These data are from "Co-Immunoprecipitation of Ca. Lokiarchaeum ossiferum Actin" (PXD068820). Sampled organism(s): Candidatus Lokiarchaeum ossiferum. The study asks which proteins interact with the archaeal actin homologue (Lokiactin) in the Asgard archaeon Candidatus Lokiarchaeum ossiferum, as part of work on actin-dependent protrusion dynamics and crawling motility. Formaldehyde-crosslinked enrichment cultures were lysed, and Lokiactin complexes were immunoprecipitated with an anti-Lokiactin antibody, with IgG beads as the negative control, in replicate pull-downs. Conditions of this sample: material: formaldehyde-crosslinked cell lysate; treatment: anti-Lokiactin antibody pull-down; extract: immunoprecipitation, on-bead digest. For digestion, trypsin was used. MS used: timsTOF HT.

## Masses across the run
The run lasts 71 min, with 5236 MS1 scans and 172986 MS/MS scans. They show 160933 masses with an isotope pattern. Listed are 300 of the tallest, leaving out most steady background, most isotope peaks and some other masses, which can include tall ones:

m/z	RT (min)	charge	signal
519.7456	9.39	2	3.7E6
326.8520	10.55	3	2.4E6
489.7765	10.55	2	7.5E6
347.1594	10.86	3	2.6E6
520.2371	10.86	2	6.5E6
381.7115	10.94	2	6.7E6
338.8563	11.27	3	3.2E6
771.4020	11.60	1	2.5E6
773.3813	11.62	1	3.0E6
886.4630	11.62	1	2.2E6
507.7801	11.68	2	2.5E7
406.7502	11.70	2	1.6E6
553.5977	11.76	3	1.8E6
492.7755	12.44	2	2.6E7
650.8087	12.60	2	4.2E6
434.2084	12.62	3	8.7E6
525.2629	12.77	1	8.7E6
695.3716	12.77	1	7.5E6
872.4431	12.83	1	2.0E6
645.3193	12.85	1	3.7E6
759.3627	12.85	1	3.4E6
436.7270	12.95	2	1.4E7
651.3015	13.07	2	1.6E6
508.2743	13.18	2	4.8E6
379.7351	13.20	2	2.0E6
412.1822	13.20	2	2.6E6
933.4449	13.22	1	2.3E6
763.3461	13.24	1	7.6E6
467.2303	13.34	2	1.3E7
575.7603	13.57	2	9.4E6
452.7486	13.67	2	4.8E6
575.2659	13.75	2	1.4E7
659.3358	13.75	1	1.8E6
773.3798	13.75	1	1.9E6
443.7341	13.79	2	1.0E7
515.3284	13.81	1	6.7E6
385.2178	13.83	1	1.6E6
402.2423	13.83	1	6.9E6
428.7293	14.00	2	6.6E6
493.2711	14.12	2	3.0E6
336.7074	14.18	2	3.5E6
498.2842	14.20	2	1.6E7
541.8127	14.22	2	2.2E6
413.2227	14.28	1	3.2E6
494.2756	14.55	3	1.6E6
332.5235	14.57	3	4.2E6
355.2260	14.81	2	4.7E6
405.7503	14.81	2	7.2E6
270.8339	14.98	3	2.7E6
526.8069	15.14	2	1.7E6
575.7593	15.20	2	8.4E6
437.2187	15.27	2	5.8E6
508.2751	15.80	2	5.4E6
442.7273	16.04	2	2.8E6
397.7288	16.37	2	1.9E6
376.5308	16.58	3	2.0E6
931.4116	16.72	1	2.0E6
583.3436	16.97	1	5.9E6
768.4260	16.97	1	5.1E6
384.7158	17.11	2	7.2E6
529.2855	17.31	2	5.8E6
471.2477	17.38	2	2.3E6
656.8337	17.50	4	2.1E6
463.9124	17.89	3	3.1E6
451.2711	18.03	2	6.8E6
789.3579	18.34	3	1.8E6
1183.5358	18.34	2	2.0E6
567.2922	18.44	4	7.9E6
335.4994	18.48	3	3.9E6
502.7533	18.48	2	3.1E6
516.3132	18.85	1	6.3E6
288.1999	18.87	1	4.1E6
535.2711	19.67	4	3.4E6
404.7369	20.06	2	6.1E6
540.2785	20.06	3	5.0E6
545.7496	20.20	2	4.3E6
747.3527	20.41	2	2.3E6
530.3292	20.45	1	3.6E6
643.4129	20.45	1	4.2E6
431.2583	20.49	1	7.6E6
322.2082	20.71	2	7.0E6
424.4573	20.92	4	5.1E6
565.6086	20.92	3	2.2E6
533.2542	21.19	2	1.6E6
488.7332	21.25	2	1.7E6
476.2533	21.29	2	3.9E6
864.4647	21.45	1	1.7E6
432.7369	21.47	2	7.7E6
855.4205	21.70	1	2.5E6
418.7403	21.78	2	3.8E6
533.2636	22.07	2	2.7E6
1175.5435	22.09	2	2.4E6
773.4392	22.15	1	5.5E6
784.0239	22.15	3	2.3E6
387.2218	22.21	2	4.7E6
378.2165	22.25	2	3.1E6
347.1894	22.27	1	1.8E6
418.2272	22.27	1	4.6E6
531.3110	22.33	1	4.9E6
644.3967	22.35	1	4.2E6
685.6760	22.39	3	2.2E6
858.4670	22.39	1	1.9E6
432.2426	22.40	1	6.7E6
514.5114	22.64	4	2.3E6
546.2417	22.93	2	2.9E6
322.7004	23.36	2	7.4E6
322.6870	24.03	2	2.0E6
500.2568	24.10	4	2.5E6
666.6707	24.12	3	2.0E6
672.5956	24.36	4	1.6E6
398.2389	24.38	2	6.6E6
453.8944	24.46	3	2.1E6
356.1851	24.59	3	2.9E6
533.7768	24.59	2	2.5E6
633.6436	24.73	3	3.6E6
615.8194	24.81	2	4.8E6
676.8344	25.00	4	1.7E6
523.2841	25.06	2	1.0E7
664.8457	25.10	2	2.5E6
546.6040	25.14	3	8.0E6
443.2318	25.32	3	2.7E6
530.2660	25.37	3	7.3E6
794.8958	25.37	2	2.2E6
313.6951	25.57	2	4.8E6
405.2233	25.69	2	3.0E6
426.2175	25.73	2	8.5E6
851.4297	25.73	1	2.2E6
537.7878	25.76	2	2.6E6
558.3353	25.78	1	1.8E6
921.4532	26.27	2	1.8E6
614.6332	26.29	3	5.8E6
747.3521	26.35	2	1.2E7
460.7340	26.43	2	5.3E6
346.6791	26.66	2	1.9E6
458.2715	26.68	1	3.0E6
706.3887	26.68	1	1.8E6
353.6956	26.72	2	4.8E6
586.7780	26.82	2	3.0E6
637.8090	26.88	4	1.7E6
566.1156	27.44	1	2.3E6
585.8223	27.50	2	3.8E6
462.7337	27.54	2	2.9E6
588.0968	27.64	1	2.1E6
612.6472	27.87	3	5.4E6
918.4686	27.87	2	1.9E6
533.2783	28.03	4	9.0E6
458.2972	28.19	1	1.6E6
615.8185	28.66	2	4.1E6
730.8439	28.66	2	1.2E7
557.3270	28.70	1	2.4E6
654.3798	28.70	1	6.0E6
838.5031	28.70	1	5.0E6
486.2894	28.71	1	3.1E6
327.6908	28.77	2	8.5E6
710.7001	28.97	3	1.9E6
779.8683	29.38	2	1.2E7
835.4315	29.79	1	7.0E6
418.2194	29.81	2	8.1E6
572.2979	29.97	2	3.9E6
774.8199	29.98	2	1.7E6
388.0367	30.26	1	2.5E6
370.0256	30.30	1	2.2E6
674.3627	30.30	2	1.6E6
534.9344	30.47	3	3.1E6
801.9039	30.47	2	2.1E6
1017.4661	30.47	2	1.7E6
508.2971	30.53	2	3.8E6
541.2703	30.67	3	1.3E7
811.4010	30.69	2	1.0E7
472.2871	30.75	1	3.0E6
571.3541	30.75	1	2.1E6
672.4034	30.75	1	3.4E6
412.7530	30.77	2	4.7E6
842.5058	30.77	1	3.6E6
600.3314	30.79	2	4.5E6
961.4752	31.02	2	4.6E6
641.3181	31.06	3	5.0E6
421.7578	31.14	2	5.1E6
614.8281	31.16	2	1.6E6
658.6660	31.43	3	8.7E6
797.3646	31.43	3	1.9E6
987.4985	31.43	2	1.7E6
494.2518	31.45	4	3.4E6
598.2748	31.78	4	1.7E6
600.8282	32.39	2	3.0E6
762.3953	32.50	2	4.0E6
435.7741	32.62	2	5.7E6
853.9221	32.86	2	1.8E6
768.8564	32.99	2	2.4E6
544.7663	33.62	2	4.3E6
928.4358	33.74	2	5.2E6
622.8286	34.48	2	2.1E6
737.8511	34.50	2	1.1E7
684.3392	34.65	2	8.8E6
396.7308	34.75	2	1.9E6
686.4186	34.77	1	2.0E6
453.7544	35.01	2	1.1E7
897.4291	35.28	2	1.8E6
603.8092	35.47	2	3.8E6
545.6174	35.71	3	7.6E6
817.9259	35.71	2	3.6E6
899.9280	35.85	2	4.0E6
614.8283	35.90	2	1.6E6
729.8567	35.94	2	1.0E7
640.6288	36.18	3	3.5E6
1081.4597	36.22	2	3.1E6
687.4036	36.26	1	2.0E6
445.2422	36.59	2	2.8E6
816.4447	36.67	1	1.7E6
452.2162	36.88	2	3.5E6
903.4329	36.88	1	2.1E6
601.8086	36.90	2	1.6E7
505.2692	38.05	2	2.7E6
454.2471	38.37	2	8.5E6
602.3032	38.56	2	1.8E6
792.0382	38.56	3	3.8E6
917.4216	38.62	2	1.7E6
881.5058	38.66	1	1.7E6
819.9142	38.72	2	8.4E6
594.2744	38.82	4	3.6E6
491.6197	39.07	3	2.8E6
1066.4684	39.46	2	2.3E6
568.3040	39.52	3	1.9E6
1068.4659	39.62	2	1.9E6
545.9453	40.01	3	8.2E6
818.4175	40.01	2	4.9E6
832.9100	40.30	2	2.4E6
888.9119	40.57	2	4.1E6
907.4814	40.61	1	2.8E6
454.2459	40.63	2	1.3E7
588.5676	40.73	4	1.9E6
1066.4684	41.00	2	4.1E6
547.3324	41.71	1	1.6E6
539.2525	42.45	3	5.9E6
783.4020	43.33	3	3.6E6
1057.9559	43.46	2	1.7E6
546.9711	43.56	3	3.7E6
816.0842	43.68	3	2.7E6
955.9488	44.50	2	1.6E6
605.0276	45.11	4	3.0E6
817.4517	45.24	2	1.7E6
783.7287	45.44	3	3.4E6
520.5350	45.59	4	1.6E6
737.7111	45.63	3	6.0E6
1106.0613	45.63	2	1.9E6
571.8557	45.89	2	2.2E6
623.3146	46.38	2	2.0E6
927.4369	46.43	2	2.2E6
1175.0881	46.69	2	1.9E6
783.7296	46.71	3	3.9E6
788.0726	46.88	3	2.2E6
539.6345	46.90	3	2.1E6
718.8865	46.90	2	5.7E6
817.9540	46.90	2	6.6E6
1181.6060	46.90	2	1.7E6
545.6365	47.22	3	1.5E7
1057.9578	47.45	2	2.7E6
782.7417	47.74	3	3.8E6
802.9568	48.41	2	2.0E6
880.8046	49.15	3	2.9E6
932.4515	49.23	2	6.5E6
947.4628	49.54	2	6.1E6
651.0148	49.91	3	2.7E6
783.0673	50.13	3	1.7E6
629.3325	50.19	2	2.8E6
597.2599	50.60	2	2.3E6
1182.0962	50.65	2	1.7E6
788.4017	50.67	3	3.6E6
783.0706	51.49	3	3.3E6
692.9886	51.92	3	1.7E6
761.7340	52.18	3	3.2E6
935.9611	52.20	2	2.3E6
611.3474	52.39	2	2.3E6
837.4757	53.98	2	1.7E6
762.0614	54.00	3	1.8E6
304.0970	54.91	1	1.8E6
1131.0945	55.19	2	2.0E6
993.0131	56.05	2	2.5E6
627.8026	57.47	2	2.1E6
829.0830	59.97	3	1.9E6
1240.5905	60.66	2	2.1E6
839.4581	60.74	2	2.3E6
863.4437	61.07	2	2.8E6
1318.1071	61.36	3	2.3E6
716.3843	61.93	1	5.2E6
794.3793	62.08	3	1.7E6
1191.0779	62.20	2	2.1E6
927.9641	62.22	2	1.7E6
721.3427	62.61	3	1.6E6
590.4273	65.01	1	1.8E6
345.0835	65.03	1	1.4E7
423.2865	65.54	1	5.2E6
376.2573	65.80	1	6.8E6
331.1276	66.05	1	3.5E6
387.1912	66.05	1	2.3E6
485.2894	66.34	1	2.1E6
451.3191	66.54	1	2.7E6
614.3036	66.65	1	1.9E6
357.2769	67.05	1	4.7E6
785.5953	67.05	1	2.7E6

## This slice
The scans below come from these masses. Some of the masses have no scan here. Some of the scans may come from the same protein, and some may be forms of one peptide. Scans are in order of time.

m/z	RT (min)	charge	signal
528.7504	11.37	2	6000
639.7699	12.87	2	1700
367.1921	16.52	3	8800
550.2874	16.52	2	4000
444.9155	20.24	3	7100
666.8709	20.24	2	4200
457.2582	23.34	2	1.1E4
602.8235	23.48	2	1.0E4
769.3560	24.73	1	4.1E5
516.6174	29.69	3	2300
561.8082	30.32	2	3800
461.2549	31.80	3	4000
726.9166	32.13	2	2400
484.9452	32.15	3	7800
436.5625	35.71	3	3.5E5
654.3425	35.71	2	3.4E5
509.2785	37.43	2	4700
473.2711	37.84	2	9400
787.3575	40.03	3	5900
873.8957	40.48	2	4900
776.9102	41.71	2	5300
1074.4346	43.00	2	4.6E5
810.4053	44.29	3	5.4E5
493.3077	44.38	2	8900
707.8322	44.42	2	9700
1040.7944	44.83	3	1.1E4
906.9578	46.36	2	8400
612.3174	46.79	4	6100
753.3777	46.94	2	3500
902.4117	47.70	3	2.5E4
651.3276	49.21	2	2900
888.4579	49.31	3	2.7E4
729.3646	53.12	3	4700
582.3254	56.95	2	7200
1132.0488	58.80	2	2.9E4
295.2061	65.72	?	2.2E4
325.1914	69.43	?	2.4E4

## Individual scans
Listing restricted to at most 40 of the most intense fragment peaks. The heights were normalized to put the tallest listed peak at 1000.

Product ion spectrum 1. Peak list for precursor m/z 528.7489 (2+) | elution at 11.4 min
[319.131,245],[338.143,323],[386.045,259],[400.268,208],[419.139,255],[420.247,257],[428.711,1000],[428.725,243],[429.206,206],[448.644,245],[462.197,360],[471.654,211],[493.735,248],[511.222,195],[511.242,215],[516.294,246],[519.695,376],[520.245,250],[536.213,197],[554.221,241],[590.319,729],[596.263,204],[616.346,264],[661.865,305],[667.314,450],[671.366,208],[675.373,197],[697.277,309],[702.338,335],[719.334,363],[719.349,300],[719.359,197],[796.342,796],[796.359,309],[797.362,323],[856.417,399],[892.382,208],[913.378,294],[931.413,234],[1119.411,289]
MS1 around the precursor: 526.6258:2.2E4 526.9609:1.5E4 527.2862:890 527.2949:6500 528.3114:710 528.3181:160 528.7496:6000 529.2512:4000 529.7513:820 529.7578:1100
Marked peaks: 590.319 y5, 719.359 y6 +E, 856.417 y7 +H, 428.711 y7^2, 338.143 b3 +AEH, 554.221 b5 +ES, 667.314 b6 +L, 796.342 b7 +E, 702.338 y6-NH3, 536.213 b5-H2O, 892.382 b8-H2O, 520.245 precursor-NH3^2
Interpretation: AEHESLENK (high, 99%)
Protein: IFT52 GIFT domain-containing protein (NEF87_003477, A0ABY6HUI4)

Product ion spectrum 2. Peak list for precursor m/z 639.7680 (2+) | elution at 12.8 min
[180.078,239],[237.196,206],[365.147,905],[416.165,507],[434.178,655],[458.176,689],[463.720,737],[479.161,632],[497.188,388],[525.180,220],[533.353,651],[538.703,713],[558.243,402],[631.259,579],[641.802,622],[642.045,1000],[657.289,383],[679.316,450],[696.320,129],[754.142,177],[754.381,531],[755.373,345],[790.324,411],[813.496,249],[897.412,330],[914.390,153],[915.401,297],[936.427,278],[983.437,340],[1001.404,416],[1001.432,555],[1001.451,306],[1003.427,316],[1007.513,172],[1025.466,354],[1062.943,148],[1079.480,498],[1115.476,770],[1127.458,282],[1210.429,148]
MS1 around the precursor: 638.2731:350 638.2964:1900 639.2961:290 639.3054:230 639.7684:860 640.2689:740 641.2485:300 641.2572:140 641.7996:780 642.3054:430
Marked peaks: 558.243 y4, 754.381 y6 +PV, 914.390 y7 +C[Carbamidomethyl], 1001.432 y8 +S, 1115.476 y9 +N, 365.147 b3 +YNS, 525.180 b4 +C[Carbamidomethyl], 983.437 y8-H2O, 631.259 precursor-NH3^2
Interpretation: YNSC[Carbamidomethyl]PVC[Carbamidomethyl]HNK (high, 99%)
Protein: RING-type domain-containing protein (NEF87_004086, A0ABY6HWA4)

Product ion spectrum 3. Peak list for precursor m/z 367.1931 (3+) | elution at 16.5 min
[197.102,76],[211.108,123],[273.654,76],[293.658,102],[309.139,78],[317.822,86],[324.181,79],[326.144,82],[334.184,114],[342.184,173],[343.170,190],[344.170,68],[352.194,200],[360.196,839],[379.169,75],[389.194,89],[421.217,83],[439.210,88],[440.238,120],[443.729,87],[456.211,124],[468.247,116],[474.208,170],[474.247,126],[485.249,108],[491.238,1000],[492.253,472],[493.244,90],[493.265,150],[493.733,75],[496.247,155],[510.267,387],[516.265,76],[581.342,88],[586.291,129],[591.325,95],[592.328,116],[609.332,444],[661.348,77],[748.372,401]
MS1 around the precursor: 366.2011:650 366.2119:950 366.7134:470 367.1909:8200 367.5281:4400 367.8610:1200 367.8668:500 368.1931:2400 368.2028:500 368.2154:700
Marked peaks: 360.196 y3 +QGR, 491.238 y4 +M, 661.348 y6 +AV, 748.372 y7 +S, 352.194 b3 +ITH, 510.267 b5 +SA, 609.332 b6 +V, 342.184 y3-H2O, 343.170 y3-NH3, 474.208 y4-NH3, 334.184 b3-H2O, 421.217 b4-H2O, 492.253 b5-H2O, 591.325 b6-H2O, 581.342 a6, 326.144 internal THS
Interpretation: ITHSAVMQGR (high, 99%)
Protein: Large ribosomal subunit protein uL22 (rpl22, A0ABY6HUU2)

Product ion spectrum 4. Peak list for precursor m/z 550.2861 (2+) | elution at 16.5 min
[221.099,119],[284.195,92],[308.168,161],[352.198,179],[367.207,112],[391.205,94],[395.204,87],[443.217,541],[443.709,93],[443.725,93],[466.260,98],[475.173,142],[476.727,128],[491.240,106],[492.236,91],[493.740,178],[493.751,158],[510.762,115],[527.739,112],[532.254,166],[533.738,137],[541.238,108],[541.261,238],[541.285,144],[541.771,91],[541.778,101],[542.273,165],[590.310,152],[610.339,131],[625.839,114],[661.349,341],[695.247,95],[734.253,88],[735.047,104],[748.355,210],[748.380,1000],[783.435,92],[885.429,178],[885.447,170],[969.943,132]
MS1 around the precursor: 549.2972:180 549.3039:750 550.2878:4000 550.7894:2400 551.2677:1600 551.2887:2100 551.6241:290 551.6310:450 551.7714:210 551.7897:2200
The same neutral mass as scan 3, at another charge and at about the same time. Recurring here: that scan's b3, y4, y6 and y7.
Marked peaks: 491.240 y4, 590.310 y5 +V, 661.349 y6 +A, 748.380 y7 +S, 885.429 y8 +H, 443.217 y8^2, 493.740 y9^2 +T, 352.198 b3 +ITH, 541.285 precursor-H2O^2, 541.771 precursor-NH3^2, 395.204 internal HSAV
Interpretation: ITHSAVMQGR (high, 99%)
Protein: Large ribosomal subunit protein uL22 (rpl22, A0ABY6HUU2)

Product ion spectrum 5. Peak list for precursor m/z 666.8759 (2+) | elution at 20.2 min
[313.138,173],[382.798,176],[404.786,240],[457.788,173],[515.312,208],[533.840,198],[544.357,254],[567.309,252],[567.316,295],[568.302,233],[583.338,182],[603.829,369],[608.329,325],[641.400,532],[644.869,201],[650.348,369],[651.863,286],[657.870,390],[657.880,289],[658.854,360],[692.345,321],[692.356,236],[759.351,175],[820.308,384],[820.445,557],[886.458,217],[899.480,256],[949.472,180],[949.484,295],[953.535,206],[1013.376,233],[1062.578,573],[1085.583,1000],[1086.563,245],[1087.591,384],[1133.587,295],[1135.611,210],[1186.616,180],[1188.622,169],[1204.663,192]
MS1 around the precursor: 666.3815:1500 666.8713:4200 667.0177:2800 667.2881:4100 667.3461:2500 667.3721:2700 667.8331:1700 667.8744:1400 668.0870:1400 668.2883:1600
Marked peaks: 692.345 y6, 820.445 y7 +K, 949.484 y8 +E, 1062.578 y9 +L, 1133.587 y10 +A, 567.309 y10^2, 1204.663 y11 +A, 641.400 b6, 1085.583 b10, 1186.616 b11 +T, 953.535 b9-NH3, 657.870 precursor-H2O^2
Interpretation: KAALEKSLEDTK (high, 99%)
Protein: Keratin, type I cytoskeletal 9 (KRT9, P35527, Homo sapiens) (or a close relative), a common contaminant

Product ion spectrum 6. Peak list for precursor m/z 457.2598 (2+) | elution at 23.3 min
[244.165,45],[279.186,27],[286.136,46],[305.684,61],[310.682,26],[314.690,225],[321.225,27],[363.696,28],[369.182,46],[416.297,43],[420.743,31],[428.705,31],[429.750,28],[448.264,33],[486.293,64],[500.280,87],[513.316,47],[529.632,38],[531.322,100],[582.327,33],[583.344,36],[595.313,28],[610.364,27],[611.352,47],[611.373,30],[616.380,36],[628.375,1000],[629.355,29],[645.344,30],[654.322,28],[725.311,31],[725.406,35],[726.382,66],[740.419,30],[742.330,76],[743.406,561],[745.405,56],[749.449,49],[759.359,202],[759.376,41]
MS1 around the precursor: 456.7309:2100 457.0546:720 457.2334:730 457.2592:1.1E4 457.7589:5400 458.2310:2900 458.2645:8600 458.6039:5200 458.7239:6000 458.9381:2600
Marked peaks: 416.297 y3 +RLK, 531.322 y4 +D, 628.375 y5 +P, 314.690 y5^2, 743.406 y6 +D, 286.136 b3 +GLD, 654.322 b6 +PDR, 513.316 y4-H2O, 610.364 y5-H2O, 611.352 y5-NH3, 305.684 y5-H2O^2, 725.406 y6-H2O, 726.382 y6-NH3, 363.696 y6-NH3^2
Interpretation: GLDPDRLK (high, 99%)
Protein: Large ribosomal subunit protein uL22 (rpl22, A0ABY6HUU2)

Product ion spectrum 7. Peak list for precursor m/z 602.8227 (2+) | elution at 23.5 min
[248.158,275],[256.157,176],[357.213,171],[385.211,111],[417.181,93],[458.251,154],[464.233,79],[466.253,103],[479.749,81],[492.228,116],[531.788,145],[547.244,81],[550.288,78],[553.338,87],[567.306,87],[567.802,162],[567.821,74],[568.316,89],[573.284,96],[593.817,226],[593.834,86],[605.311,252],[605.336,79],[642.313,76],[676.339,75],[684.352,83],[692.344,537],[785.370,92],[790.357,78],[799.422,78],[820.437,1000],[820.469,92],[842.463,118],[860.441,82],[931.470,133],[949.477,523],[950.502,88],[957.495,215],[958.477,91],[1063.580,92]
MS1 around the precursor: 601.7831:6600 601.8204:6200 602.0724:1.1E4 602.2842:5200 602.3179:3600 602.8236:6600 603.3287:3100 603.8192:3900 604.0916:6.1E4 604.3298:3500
Against scan 5, this peptide measures about 128.11 Da lighter. Shared peaks include that scan's y6, y7, y8 and y10^2. Moved by the same mass: scan 5's b10 to 957.495 (b9 here).
Marked peaks: 248.158 y2 +TK, 492.228 y4 +ED, 605.311 y5 +L, 692.344 y6 +S, 820.437 y7 +K, 949.477 y8 +E, 531.788 y9^2 +L, 567.306 y10^2 +A, 385.211 b4, 357.213 b7^2 +KSL, 842.463 b8 +E, 957.495 b9 +D, 931.470 y8-H2O, 593.817 precursor-H2O^2
Interpretation: AALEKSLEDTK (high, 99%)
Protein: Keratin, type I cytoskeletal 9 (KRT9, P35527, Homo sapiens) (or a close relative), a common contaminant

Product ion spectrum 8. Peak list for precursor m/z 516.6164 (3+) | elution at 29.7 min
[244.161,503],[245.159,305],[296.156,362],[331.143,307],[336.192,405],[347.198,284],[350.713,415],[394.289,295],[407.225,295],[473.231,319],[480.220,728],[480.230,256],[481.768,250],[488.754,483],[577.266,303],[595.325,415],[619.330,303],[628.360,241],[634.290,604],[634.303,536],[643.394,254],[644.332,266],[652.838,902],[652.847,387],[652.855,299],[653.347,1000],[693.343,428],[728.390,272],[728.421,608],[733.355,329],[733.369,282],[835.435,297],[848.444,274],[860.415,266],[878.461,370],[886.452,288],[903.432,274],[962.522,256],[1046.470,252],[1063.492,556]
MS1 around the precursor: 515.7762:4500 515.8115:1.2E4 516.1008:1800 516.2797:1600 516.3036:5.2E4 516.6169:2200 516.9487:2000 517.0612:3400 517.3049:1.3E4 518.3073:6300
Marked peaks: 244.161 y2 +PK, 473.231 y4 +ND, 728.421 b7, 962.522 b9 +PH, 481.768 b9^2, 595.325 b11^2 +IN, 652.847 b12^2 +D, 860.415 y8-NH3, 644.332 b12-NH3^2, 331.143 internal LC[Carbamidomethyl]G, 480.220 internal HIND
Interpretation: KLC[Carbamidomethyl]GIVGPHINDPK (fairly high, 90%)
Protein: ornithine aminotransferase (NEF87_004673, A0ABY6HXY3)

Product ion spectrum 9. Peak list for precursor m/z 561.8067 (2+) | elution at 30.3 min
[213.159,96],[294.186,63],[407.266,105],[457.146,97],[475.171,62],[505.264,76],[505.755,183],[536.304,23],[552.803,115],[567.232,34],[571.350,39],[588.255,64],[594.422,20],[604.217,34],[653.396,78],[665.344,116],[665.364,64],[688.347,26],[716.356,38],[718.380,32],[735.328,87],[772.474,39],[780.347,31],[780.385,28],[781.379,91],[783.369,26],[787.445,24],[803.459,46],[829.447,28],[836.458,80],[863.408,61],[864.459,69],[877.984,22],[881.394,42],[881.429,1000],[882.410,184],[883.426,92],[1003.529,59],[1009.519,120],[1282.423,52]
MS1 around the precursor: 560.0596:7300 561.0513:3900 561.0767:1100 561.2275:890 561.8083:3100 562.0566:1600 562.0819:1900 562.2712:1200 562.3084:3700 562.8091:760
Marked peaks: 294.186 y2 +FK, 407.266 y3 +L, 536.304 y4 +E, 665.344 y5 +E, 780.385 y6 +D, 881.429 y7 +T, 1009.519 y8 +K, 505.264 y8^2, 716.356 b6, 829.447 b7 +L, 863.408 y7-H2O, 552.803 precursor-H2O^2, 475.171 internal TDEE
Interpretation: IKTDEELFK (high, 99%)
Protein: IFT52 GIFT domain-containing protein (NEF87_003477, A0ABY6HUI4)

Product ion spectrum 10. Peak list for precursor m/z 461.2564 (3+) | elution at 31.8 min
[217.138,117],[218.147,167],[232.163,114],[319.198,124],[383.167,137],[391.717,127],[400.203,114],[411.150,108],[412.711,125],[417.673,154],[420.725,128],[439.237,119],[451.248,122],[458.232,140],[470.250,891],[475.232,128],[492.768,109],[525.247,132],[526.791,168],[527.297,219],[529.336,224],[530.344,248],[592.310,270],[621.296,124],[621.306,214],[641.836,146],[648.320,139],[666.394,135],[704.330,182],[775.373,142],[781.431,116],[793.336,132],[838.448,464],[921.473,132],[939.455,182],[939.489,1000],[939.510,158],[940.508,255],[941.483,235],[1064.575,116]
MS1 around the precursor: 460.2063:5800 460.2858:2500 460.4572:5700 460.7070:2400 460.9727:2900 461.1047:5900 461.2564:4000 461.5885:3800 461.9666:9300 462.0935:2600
Marked peaks: 218.147 y2 +AK, 319.198 y3 +T, 529.336 y5 +PI, 666.394 y6 +H, 781.431 y7 +D, 838.448 y8 +G, 939.489 y9 +T, 470.250 y9^2, 526.791 y10^2 +I, 592.310 y11^2 +M, 641.836 y12^2 +V, 921.473 y9-H2O, 527.297 y10^2 isotope
Interpretation: VVMITGDHPITAK (high, 99%)
Protein: Potassium-transporting ATPase ATP-binding subunit (NEF87_001458, A0ABY6HNT4)

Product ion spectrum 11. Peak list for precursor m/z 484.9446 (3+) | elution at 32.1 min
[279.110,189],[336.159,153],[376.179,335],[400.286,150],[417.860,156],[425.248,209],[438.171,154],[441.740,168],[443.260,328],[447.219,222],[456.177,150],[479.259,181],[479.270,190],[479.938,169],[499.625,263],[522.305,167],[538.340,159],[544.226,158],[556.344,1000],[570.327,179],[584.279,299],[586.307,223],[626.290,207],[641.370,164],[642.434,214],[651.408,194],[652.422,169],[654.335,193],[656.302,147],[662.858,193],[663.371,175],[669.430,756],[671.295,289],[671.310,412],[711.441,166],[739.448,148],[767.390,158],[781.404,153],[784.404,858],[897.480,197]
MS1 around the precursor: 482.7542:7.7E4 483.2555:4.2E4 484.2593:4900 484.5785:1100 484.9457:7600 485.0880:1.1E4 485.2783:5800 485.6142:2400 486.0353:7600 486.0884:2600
Marked peaks: 376.179 y4, 447.219 y5 +A, 584.279 y6 +H, 671.310 y7 +S, 336.159 y7^2, 897.480 y9 +LL, 662.858 y14^2, 443.260 b5, 556.344 b6 +L, 669.430 b7 +L, 425.248 b5-H2O, 538.340 b6-H2O, 479.270 precursor-NH3^3
Interpretation: KGGSLLLLSHAGGDK (high, 99%)
Protein: IFT52 GIFT domain-containing protein (NEF87_003477, A0ABY6HUI4)

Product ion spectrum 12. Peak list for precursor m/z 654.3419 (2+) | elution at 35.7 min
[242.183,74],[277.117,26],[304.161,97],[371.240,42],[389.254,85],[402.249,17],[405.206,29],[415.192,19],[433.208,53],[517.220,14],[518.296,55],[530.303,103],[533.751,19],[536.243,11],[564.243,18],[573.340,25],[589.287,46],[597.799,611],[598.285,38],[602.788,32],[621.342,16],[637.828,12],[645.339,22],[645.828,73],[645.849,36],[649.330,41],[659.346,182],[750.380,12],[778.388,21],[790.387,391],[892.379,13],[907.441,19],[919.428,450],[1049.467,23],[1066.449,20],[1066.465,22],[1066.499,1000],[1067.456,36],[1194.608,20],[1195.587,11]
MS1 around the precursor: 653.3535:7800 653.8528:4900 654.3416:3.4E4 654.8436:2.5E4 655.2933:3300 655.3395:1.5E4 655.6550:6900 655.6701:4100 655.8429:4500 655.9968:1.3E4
Marked peaks: 402.249 y3 +NLR, 530.303 y4 +Q, 659.346 y5 +E, 790.387 y6 +M, 919.428 y7 +E, 1066.499 y8 +F, 533.751 y8^2, 597.799 y9^2 +K, 242.183 b2 +IK, 389.254 b3 +F, 518.296 b4 +E, 649.330 b5 +M, 778.388 b6 +E, 1049.467 y8-NH3, 589.287 y9-NH3^2, 371.240 b3-H2O, 621.342 a5, 750.380 a6, 645.339 precursor-H2O^2, 645.828 precursor-NH3^2, 277.117 internal FE
Interpretation: IKFEMEQNLR (high, 99%)
Protein: Keratin, type I cytoskeletal 9 (KRT9, P35527, Homo sapiens) (or a close relative), a common contaminant

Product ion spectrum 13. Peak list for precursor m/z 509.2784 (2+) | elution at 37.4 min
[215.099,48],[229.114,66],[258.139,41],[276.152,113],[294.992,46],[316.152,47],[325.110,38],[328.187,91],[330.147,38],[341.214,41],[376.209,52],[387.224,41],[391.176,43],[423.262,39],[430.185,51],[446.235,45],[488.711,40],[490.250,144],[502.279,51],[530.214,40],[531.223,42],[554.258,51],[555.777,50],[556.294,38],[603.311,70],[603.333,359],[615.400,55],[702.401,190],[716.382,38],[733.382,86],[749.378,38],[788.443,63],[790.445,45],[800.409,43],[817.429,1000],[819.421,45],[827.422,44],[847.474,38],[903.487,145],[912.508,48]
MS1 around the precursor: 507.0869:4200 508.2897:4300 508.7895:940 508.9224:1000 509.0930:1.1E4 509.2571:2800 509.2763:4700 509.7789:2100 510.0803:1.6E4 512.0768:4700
Marked peaks: 276.152 y2 +EK, 391.176 y3 +D, 490.250 y4 +V, 603.333 y5 +L, 702.401 y6 +V, 817.429 y7 +D, 316.152 b3 +SLD, 800.409 y7-NH3, 912.508 y8-H2O, 328.187 internal LDV
Interpretation: SLDVLVDEK (high, 99%)
Protein: ornithine aminotransferase (NEF87_004673, A0ABY6HXY3)

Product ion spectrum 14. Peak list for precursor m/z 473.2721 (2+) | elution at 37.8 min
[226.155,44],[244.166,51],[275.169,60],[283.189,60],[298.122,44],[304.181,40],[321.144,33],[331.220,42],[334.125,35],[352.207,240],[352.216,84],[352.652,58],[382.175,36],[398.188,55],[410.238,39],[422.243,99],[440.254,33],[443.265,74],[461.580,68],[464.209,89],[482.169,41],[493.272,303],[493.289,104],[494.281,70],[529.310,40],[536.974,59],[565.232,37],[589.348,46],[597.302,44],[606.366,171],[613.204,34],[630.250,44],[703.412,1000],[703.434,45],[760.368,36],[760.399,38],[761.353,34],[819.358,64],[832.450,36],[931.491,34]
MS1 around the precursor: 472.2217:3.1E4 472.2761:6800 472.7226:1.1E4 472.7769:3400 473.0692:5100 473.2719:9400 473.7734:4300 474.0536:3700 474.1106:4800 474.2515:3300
Marked peaks: 275.169 y3 +GAK, 422.243 y4 +F, 493.272 y5 +A, 606.366 y6 +I, 703.412 y7 +P, 352.207 y7^2, 832.450 y8 +E
Interpretation: IEPIAFGAK (high, 99%)
Protein: Elongation factor 1-beta (NEF87_002357, A0ABY6HUP3)

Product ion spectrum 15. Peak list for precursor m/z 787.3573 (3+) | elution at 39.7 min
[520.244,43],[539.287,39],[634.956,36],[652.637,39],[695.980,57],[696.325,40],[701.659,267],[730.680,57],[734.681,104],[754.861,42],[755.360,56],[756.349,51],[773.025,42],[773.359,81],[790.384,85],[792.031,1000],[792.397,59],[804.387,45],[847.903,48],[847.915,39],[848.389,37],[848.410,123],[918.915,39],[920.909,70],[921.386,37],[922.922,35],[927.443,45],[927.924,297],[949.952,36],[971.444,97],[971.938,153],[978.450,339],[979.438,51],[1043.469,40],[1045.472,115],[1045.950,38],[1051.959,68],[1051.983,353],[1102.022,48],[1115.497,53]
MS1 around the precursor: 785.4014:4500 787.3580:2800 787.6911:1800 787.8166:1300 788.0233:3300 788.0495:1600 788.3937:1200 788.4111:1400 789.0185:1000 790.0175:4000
Marked peaks: 539.287 y4, 790.384 y6 +NH, 927.443 y7 +H, 754.861 y12^2, 804.387 y13^2 +V, 847.903 y14^2 +S, 927.924 y15^2 +C[Carbamidomethyl], 971.444 y16^2 +S, 1043.469 b18^2, 773.359 y6-NH3, 918.915 y15-H2O^2, 755.360 y12^2 isotope, 971.938 y16^2 isotope
Interpretation: GDVFSC[Carbamidomethyl]SVMHEALHNHYTQK (low, 40%); alternatively another sequence or form (low, 60%)

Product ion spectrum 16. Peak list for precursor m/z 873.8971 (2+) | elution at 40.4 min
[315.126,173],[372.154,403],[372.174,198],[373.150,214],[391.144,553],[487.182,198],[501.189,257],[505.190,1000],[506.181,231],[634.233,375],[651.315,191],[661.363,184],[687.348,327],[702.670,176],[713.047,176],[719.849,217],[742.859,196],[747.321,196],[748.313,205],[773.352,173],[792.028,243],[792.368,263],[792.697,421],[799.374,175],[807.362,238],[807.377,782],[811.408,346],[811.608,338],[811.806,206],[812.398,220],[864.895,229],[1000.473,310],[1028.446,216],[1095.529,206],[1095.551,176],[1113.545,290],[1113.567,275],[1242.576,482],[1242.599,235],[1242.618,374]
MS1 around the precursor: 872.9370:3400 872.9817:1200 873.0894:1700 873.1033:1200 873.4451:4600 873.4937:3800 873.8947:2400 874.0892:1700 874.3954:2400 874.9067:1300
Marked peaks: 391.144 y3 +QED, 505.190 y5 +GG, 634.233 y6 +E, 747.321 y7 +L, 372.174 b3 +EIE, 773.352 b6 +TYH, 1000.473 b8 +NL, 1113.567 b9 +L, 1242.599 b10 +E, 742.859 b13^2 +GGQ, 807.377 b14^2 +E, 487.182 y5-H2O, 1095.551 b9-H2O, 864.895 precursor-H2O^2, 372.154 internal EGGQ
Interpretation: EIETYHNLLEGGQED (high, 99%)
Protein: Keratin, type I cytoskeletal 9 (KRT9, P35527, Homo sapiens) (or a close relative), a common contaminant

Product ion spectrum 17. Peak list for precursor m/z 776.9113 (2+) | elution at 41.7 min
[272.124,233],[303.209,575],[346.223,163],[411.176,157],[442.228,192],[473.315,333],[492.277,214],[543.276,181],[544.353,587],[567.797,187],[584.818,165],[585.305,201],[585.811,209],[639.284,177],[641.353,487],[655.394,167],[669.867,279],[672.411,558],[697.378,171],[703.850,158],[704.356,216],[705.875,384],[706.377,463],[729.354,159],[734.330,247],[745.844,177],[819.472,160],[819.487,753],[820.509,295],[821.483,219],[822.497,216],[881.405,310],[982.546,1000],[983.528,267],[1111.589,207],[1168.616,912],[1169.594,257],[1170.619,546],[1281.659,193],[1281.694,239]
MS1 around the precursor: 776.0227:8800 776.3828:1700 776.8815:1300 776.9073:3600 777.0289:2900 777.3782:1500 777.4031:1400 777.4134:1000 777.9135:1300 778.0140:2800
Marked peaks: 303.209 y2 +RK, 473.315 y4 +GL, 544.353 y5 +A, 672.411 y6 +Q, 819.487 y7 +F, 982.546 y8 +Y, 1111.589 y9 +E, 1168.616 y10 +G, 584.818 y10^2, 1281.694 y11 +L, 641.353 y11^2, 705.875 y12^2 +E, 272.124 b3 +AAE, 442.228 b5 +LG, 734.330 b7 +EY, 881.405 b8 +F, 703.850 b13^2, 655.394 y6-NH3, 704.356 b13^2 isotope, 706.377 y12^2 isotope
Interpretation: AAELGEYFQAGLRK (high, 99%)
Protein: ornithine aminotransferase (NEF87_004673, A0ABY6HXY3)

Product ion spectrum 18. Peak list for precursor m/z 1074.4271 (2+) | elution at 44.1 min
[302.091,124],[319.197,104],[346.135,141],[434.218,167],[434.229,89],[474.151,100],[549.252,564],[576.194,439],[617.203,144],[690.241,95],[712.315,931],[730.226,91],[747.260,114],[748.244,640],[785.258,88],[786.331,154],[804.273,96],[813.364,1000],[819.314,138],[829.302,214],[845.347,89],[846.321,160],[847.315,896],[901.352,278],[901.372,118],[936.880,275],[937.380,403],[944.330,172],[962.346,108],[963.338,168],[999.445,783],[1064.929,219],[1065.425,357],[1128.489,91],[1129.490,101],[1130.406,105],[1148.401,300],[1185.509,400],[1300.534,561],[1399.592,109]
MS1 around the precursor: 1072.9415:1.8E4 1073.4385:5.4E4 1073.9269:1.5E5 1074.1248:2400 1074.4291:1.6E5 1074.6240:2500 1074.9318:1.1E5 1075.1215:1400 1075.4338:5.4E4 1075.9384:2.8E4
Marked peaks: none
Interpretation: no confident match

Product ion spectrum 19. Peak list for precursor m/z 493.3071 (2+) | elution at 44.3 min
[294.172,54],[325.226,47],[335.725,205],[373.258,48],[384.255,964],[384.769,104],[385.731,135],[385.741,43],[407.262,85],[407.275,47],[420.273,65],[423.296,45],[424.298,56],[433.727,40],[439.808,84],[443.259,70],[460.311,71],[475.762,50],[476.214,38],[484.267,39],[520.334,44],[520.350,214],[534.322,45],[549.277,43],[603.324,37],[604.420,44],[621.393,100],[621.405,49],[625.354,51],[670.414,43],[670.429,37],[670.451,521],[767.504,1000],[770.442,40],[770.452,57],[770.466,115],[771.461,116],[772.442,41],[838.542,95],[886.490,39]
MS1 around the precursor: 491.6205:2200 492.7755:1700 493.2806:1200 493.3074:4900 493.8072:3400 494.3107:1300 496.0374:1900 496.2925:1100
Marked peaks: 460.311 y4, 670.451 y6 +PL, 335.725 y6^2, 767.504 y7 +P, 384.255 y7^2, 838.542 y8 +A, 407.262 internal PPLV, 423.296 internal PLVI, 520.350 internal PPLVI, 621.393 internal PPLVIT
Interpretation: FAPPLVITK (high, 98%)
Protein: ornithine aminotransferase (NEF87_004673, A0ABY6HXY3)

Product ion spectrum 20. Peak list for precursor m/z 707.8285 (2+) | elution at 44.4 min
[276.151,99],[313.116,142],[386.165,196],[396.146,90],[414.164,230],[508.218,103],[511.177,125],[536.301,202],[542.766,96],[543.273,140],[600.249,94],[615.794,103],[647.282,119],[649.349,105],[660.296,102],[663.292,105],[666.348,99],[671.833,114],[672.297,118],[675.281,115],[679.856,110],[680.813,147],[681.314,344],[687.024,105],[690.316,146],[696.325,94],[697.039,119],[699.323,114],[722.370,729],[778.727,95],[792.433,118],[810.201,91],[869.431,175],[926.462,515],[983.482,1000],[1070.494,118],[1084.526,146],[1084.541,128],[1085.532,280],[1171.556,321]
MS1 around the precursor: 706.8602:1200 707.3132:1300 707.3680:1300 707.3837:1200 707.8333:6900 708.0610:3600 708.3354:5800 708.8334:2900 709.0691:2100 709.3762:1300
Marked peaks: 276.151 y2 +EK, 536.301 y4 +FL, 722.370 y6 +GE, 869.431 y7 +F, 926.462 y8 +G, 983.482 y9 +G, 1084.526 y10 +T, 542.766 y10^2, 1171.556 y11 +S, 313.116 b3-H2O, 414.164 b4-H2O, 675.281 b7-H2O, 699.323 precursor-NH3^2
Interpretation: ENSTGGFGEFLEK (high, 99%)
Protein: NCS2 family permease (NEF87_001702, A0ABY6HRB6)

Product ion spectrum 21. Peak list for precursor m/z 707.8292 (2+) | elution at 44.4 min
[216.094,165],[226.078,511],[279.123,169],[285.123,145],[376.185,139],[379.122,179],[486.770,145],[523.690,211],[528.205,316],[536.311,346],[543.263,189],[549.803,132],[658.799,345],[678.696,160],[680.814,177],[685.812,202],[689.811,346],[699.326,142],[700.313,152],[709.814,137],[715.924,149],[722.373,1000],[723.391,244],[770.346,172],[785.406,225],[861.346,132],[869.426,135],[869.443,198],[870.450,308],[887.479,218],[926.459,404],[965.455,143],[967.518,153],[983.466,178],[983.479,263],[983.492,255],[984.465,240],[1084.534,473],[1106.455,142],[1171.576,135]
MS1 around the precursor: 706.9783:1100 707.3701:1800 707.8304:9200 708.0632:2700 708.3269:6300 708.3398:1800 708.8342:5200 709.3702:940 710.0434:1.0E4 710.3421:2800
Same precursor as scan 20 and at about the same time. Shared peaks include that scan's y4, y6, y7, y8, y9, y10 and y11.
Marked peaks: 536.311 y4, 722.373 y6 +GE, 869.443 y7 +F, 926.459 y8 +G, 983.479 y9 +G, 1084.534 y10 +T, 1171.576 y11 +S, 965.455 y9-H2O, 226.078 b2-H2O, 528.205 b6-H2O, 861.346 b9-H2O, 699.326 precursor-NH3^2
Interpretation: ENSTGGFGEFLEK (high, 99%)
Protein: NCS2 family permease (NEF87_001702, A0ABY6HRB6)

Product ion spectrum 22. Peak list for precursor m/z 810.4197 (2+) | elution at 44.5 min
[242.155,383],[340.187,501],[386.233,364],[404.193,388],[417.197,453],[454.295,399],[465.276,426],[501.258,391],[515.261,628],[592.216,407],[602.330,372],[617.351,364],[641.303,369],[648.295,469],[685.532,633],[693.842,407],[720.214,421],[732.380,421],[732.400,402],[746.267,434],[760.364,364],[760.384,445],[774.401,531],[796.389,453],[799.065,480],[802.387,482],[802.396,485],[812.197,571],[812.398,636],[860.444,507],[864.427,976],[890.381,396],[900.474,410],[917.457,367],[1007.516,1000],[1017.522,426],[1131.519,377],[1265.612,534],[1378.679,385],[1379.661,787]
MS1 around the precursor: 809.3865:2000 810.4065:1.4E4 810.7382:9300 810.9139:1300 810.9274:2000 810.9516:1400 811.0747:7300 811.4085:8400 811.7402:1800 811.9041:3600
Marked peaks: 617.351 y5, 732.380 y6 +D, 860.444 y7 +Q, 1007.516 y8 +F, 1265.612 y10 +EE, 1378.679 y11 +L, 760.384 b6, 1131.519 b9 +QDQ
Interpretation: LQLEEFQDQITQK (high, 99%)
Protein: RING-type domain-containing protein (NEF87_004086, A0ABY6HWA4)

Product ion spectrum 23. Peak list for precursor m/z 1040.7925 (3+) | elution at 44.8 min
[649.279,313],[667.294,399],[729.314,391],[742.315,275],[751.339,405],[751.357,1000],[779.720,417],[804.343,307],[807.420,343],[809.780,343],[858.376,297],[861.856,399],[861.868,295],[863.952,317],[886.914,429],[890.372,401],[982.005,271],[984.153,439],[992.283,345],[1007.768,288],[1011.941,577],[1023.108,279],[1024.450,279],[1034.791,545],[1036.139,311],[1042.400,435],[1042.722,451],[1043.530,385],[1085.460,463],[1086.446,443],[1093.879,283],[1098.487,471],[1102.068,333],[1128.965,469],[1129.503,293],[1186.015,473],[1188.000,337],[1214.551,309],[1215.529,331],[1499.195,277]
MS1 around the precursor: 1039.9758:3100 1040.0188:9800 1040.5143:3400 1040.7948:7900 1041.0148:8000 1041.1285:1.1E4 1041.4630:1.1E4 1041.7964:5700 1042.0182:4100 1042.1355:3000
Marked peaks: 751.357 y9, 858.376 y21^2, 886.914 y22^2 +G, 1011.941 y24^2 +SY, 1007.768 y35^3, 1098.487 b12, 1085.460 b25^2, 1128.965 b26^2 +S, 1034.791 precursor-H2O^3
Interpretation: VCGRGGGGSFGYSYGGGSGGGFSASSLGGGFGGGSR (low, 60%); alternatively another sequence or form (low, 40%)
Protein: Keratin, type I cytoskeletal 9 (KRT9, P35527, Homo sapiens) (or a close relative), a common contaminant, if the peptide is right

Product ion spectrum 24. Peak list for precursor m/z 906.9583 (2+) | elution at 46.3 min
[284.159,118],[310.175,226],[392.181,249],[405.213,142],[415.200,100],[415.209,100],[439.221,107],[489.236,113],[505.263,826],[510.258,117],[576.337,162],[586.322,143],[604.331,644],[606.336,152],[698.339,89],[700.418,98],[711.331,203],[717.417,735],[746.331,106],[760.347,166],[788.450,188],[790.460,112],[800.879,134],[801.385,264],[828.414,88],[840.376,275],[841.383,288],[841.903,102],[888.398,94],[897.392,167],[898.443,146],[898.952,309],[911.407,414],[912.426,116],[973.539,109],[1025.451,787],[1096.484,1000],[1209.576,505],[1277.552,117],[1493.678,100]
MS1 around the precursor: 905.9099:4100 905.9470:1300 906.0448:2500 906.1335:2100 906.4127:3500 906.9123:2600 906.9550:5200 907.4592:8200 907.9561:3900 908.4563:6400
Marked peaks: 310.175 y2 +YK, 439.221 y3 +E, 510.258 y4 +A, 711.331 y6 +SN, 840.376 y7 +E, 911.407 y8 +A, 1025.451 y9 +N, 1096.484 y10 +A, 1209.576 y11 +L, 800.879 y14^2 +YEV, 505.263 b4, 604.331 b5 +V, 717.417 b6 +L, 788.450 b7 +A, 973.539 b9 +NA, 841.903 y15-NH3^2, 586.322 b5-H2O, 576.337 a5, 898.443 precursor-NH3^2, 392.181 internal VYE, 841.383 y7 isotope, 898.952 precursor-NH3^2 isotope
Interpretation: LVYEVLANAESNAEYK (high, 99%)
Protein: Large ribosomal subunit protein uL22 (rpl22, A0ABY6HUU2)

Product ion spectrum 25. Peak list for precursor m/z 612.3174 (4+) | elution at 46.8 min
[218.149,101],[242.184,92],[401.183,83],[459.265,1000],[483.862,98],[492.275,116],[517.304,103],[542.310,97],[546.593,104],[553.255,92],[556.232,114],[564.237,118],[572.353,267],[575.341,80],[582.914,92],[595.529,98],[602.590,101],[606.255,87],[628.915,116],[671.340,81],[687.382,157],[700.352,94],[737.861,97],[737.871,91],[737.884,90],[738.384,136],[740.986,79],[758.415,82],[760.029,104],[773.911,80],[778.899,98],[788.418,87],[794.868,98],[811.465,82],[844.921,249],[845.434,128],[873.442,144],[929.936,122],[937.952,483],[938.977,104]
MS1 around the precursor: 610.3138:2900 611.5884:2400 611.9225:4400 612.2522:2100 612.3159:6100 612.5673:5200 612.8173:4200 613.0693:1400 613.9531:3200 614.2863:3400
Marked peaks: 459.265 y4, 572.353 y5 +I, 687.382 y6 +D, 758.415 y7 +A, 873.442 y8 +D, 242.184 b2 +IK, 737.871 b12^2, 844.921 b14^2 +VD, 937.952 b16^2 +AD, 700.352 b11-H2O^2, 778.899 b13-NH3^2
Interpretation: IKFEMEQNLRQGVDADINGLR (fairly high, 90%)
Protein: Keratin, type I cytoskeletal 9 (KRT9, P35527, Homo sapiens) (or a close relative), a common contaminant

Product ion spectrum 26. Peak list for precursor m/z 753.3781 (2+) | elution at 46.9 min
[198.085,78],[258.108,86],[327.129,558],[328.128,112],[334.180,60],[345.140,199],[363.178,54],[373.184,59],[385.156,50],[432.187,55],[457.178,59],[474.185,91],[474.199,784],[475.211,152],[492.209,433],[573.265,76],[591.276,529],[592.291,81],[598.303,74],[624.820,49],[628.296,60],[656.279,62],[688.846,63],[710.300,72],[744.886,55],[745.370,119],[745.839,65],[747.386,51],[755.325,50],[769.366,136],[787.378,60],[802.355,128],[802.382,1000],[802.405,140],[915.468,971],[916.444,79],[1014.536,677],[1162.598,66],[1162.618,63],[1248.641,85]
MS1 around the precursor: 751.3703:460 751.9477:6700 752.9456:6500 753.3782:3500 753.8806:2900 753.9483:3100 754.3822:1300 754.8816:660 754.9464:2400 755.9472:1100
Marked peaks: 598.303 y5, 745.370 y6 +F, 373.184 y6^2, 802.382 y7 +G, 915.468 y8 +I, 1014.536 y9 +V, 1248.641 y11 +SF, 624.820 y11^2, 688.846 y12^2 +Q, 258.108 b2 +[Acetyl]-SQ, 345.140 b3 +S, 492.209 b4 +F, 591.276 b5 +V, 327.129 b3-H2O, 474.199 b4-H2O, 573.265 b5-H2O
Interpretation: [Acetyl]-SQSFVIGFDQAHK (high, 99%)
Protein: IFT52 GIFT domain-containing protein (NEF87_003477, A0ABY6HUI4)

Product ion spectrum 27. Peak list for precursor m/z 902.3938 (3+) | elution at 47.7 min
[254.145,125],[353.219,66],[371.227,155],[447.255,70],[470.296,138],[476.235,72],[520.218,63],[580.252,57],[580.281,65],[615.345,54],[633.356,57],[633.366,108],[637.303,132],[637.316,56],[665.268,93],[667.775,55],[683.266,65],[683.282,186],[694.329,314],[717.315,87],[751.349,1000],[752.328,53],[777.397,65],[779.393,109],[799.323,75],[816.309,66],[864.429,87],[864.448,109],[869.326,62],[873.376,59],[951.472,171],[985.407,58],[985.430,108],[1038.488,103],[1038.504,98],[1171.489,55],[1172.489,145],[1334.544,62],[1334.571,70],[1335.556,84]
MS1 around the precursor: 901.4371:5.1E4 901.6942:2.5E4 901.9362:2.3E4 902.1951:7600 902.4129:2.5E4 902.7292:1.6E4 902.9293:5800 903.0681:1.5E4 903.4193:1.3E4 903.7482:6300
Marked peaks: 580.281 y6, 637.303 y7 +G, 694.329 y8 +G, 751.349 y9 +G, 864.429 y10 +L, 951.472 y11 +S, 476.235 y11^2, 1038.504 y12 +S, 520.218 b7, 683.282 b8 +Y, 665.268 b8-H2O
Interpretation: GGGGSFGYSYGGGSGGGFSASSLGGGFGGGSR (fairly high, 90%)
Protein: Keratin, type I cytoskeletal 9 (KRT9, P35527, Homo sapiens) (or a close relative), a common contaminant

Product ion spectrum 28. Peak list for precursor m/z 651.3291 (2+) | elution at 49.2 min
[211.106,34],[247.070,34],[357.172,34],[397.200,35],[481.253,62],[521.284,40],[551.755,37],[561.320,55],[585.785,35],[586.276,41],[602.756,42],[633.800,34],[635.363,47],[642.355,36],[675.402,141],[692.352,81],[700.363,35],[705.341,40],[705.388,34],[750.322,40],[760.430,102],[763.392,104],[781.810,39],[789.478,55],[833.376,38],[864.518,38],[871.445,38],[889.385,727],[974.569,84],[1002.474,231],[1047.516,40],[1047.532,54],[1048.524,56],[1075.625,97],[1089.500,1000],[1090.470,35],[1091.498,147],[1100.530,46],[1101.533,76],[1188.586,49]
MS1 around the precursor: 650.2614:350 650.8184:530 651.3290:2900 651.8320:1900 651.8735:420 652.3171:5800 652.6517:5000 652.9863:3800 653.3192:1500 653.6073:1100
Marked peaks: 889.385 y7, 1002.474 y8 +I, 1089.500 y9 +S, 1188.586 y10 +V, 585.785 y10-H2O^2, 586.276 y10-NH3^2
Interpretation: IVSIGSYEMFR (fairly high, 90%)
Protein: IFT52 GIFT domain-containing protein (NEF87_003477, A0ABY6HUI4)

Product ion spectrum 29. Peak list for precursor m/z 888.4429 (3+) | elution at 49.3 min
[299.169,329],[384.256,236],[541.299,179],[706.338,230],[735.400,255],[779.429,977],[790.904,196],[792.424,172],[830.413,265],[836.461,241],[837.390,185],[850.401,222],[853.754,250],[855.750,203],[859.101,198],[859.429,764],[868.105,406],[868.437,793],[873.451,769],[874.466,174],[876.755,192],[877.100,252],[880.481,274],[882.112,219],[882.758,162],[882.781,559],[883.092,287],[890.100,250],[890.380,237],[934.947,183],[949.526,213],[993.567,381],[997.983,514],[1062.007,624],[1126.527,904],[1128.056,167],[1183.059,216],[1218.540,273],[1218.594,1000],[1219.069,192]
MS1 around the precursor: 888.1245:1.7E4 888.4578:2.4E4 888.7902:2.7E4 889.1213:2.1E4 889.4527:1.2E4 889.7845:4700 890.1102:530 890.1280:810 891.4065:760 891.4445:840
Marked peaks: 1062.007 y17^2, 1126.527 y18^2 +E, 1183.059 y19^2 +L, 1218.594 y20^2 +A, 299.169 b3 +VQA, 541.299 b5 +LE, 837.390 y6-NH3, 882.758 precursor-NH3^3, 883.092 precursor-NH3^3 isotope
Interpretation: VQALEEANNDLENKIQDWYDKK (low, 60%); alternatively another sequence or form (low, 40%)
Protein: Keratin, type I cytoskeletal 9 (KRT9, P35527, Homo sapiens) (or a close relative), a common contaminant, if the peptide is right

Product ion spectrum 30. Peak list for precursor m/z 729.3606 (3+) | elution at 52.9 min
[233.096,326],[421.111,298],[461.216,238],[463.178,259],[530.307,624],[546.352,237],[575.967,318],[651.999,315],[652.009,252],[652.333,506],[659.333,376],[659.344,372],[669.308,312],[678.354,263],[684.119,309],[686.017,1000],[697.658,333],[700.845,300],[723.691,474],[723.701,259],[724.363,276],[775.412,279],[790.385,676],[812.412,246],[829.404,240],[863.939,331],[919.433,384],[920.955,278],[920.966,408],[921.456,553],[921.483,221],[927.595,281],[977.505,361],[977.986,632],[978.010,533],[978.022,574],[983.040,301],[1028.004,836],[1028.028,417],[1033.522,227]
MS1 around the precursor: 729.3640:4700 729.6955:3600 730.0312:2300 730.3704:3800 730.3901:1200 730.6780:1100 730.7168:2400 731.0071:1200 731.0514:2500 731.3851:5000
Compared with scan 12, the neutral mass is about 878.39 Da heavier. Recurring here: scan 12's y4, y5, y6 and y7.
Marked peaks: 530.307 y4, 659.344 y5 +E, 790.385 y6 +M, 919.433 y7 +E, 920.955 y14^2, 977.505 y15^2 +L, 651.999 y15^3, 1028.028 y16^2 +T, 233.096 b2 +MT, 723.691 precursor-NH3^3, 652.333 y15^3 isotope, 921.456 y14^2 isotope, 978.010 y15^2 isotope
Interpretation: MTLDDFRIKFEMEQNLR (fairly high, 90%)
Protein: Keratin, type I cytoskeletal 9 (KRT9, P35527, Homo sapiens) (or a close relative), a common contaminant

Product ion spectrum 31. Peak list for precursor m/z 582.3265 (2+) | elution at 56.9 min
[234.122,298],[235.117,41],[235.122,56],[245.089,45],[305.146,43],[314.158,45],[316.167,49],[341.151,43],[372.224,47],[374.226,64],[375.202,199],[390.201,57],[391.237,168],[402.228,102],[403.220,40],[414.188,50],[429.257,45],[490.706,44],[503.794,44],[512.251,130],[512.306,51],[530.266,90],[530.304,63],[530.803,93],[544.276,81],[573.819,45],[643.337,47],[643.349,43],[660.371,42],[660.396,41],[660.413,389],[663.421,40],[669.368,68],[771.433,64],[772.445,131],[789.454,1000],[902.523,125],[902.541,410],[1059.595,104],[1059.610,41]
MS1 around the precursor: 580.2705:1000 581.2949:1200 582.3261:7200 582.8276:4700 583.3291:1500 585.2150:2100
Marked peaks: 391.237 y3 +MIK, 660.413 y6 +GVI, 789.454 y7 +E, 902.541 y8 +L, 375.202 b3 +NFL, 771.433 y7-H2O, 245.089 b2-NH3, 234.122 a2, 573.819 precursor-NH3^2, 390.201 internal FLE
Interpretation: NFLEGVIMIK (fairly high, 90%)
Protein: Large ribosomal subunit protein uL22 (rpl22, A0ABY6HUU2)

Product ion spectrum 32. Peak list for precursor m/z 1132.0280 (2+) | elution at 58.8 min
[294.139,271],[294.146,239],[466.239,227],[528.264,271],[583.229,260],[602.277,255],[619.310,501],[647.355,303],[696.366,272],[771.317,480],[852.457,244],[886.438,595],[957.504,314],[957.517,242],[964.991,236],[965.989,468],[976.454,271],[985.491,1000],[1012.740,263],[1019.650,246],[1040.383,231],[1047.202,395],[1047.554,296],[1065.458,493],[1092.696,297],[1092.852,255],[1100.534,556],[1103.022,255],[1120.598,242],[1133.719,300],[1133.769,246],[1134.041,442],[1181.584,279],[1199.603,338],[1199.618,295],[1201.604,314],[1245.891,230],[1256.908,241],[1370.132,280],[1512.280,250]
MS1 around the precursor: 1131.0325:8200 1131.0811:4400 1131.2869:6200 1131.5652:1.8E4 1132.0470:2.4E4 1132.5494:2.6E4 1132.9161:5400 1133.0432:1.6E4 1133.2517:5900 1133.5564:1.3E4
Marked peaks: 294.146 y2 +QF, 619.310 y5 +PEV, 528.264 b5, 886.438 b8 +C[Carbamidomethyl]VV, 1100.534 b10 +VD, 1199.603 b11 +V, 1181.584 b11-H2O
Interpretation: TPEVTC[Carbamidomethyl]VVVDVSQDDPEVQF (fairly high, 90%)

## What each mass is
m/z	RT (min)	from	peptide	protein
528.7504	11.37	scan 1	AEHESLENK	IFT52 GIFT domain-containing protein (A0ABY6HUI4)
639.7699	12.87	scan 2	YNSC[Carbamidomethyl]PVC[Carbamidomethyl]HNK	RING-type domain-containing protein (A0ABY6HWA4)
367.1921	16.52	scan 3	ITHSAVMQGR	rpl22
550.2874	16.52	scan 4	ITHSAVMQGR	rpl22
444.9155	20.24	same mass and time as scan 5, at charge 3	KAALEKSLEDTK	KRT9 of Homo sapiens (or a close relative), a contaminant
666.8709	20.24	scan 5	KAALEKSLEDTK	KRT9 of Homo sapiens (or a close relative), a contaminant
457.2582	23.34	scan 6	GLDPDRLK	rpl22
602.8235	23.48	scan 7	AALEKSLEDTK	KRT9 of Homo sapiens (or a close relative), a contaminant
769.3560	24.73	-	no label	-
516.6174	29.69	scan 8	KLC[Carbamidomethyl]GIVGPHINDPK	ornithine aminotransferase (A0ABY6HXY3)
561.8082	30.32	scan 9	IKTDEELFK	IFT52 GIFT domain-containing protein (A0ABY6HUI4)
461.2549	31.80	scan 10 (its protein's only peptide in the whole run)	VVMITGDHPITAK	Potassium-transporting ATPase ATP-binding subunit (A0ABY6HNT4) (rests on one peptide)
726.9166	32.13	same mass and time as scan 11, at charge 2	KGGSLLLLSHAGGDK	IFT52 GIFT domain-containing protein (A0ABY6HUI4)
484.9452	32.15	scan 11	KGGSLLLLSHAGGDK	IFT52 GIFT domain-containing protein (A0ABY6HUI4)
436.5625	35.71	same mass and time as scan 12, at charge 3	IKFEMEQNLR	KRT9 of Homo sapiens (or a close relative), a contaminant
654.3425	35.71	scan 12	IKFEMEQNLR	KRT9 of Homo sapiens (or a close relative), a contaminant
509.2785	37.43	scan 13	SLDVLVDEK	ornithine aminotransferase (A0ABY6HXY3)
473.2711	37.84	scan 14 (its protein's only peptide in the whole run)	IEPIAFGAK	Elongation factor 1-beta (A0ABY6HUP3) (rests on one peptide)
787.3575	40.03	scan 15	GDVFSC[Carbamidomethyl]SVMHEALHNHYTQK (only a guess)	-
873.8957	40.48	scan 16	EIETYHNLLEGGQED	KRT9 of Homo sapiens (or a close relative), a contaminant
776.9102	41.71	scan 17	AAELGEYFQAGLRK	ornithine aminotransferase (A0ABY6HXY3)
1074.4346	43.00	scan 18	no label	-
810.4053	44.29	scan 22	LQLEEFQDQITQK	RING-type domain-containing protein (A0ABY6HWA4)
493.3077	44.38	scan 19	FAPPLVITK	ornithine aminotransferase (A0ABY6HXY3)
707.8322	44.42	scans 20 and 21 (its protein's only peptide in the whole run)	ENSTGGFGEFLEK	NCS2 family permease (A0ABY6HRB6) (rests on one peptide)
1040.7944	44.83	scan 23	VCGRGGGGSFGYSYGGGSGGGFSASSLGGGFGGGSR (uncertain)	KRT9 of Homo sapiens (or a close relative), a contaminant, if the peptide is right
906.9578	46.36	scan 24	LVYEVLANAESNAEYK	rpl22
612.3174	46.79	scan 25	IKFEMEQNLRQGVDADINGLR	KRT9 of Homo sapiens (or a close relative), a contaminant
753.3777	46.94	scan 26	[Acetyl]-SQSFVIGFDQAHK	IFT52 GIFT domain-containing protein (A0ABY6HUI4)
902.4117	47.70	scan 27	GGGGSFGYSYGGGSGGGFSASSLGGGFGGGSR	KRT9 of Homo sapiens (or a close relative), a contaminant
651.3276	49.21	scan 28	IVSIGSYEMFR	IFT52 GIFT domain-containing protein (A0ABY6HUI4)
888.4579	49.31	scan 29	VQALEEANNDLENKIQDWYDKK (uncertain)	KRT9 of Homo sapiens (or a close relative), a contaminant, if the peptide is right
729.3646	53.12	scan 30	MTLDDFRIKFEMEQNLR	KRT9 of Homo sapiens (or a close relative), a contaminant
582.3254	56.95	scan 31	NFLEGVIMIK	rpl22
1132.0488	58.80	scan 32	TPEVTC[Carbamidomethyl]VVVDVSQDDPEVQF	-
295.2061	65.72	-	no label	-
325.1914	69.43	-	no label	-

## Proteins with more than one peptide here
- Scans 1, 9, 11, 26 and 28: 5 peptides of IFT52 GIFT domain-containing protein (NEF87_003477, A0ABY6HUI4). These scans cover residues 2-14, 80-94, 190-200, 273-281 and 437-445 of its 497 residues.
- Scans 2 and 22: 2 peptides of RING-type domain-containing protein (NEF87_004086, A0ABY6HWA4). These scans cover residues 304-316 and 621-630 of its 646 residues.
- Scans 3, 4, 6, 24 and 31: 4 peptides of Large ribosomal subunit protein uL22 (rpl22, A0ABY6HUU2). These scans cover residues 48-57 and 92-125 of its 155 residues.
- Scans 5, 7, 12, 16, 25, 27 and 30: 7 peptides of Keratin, type I cytoskeletal 9 (KRT9, P35527, Homo sapiens), a common contaminant. These scans cover residues 64-95, 234-261, 391-402 and 450-464 of its 623 residues. Scans 23 and 29 may belong here too.
- Scans 8, 13, 17 and 19: 4 peptides of ornithine aminotransferase (NEF87_004673, A0ABY6HXY3). These scans cover residues 90-103, 317-325, 330-343 and 395-403 of its 419 residues.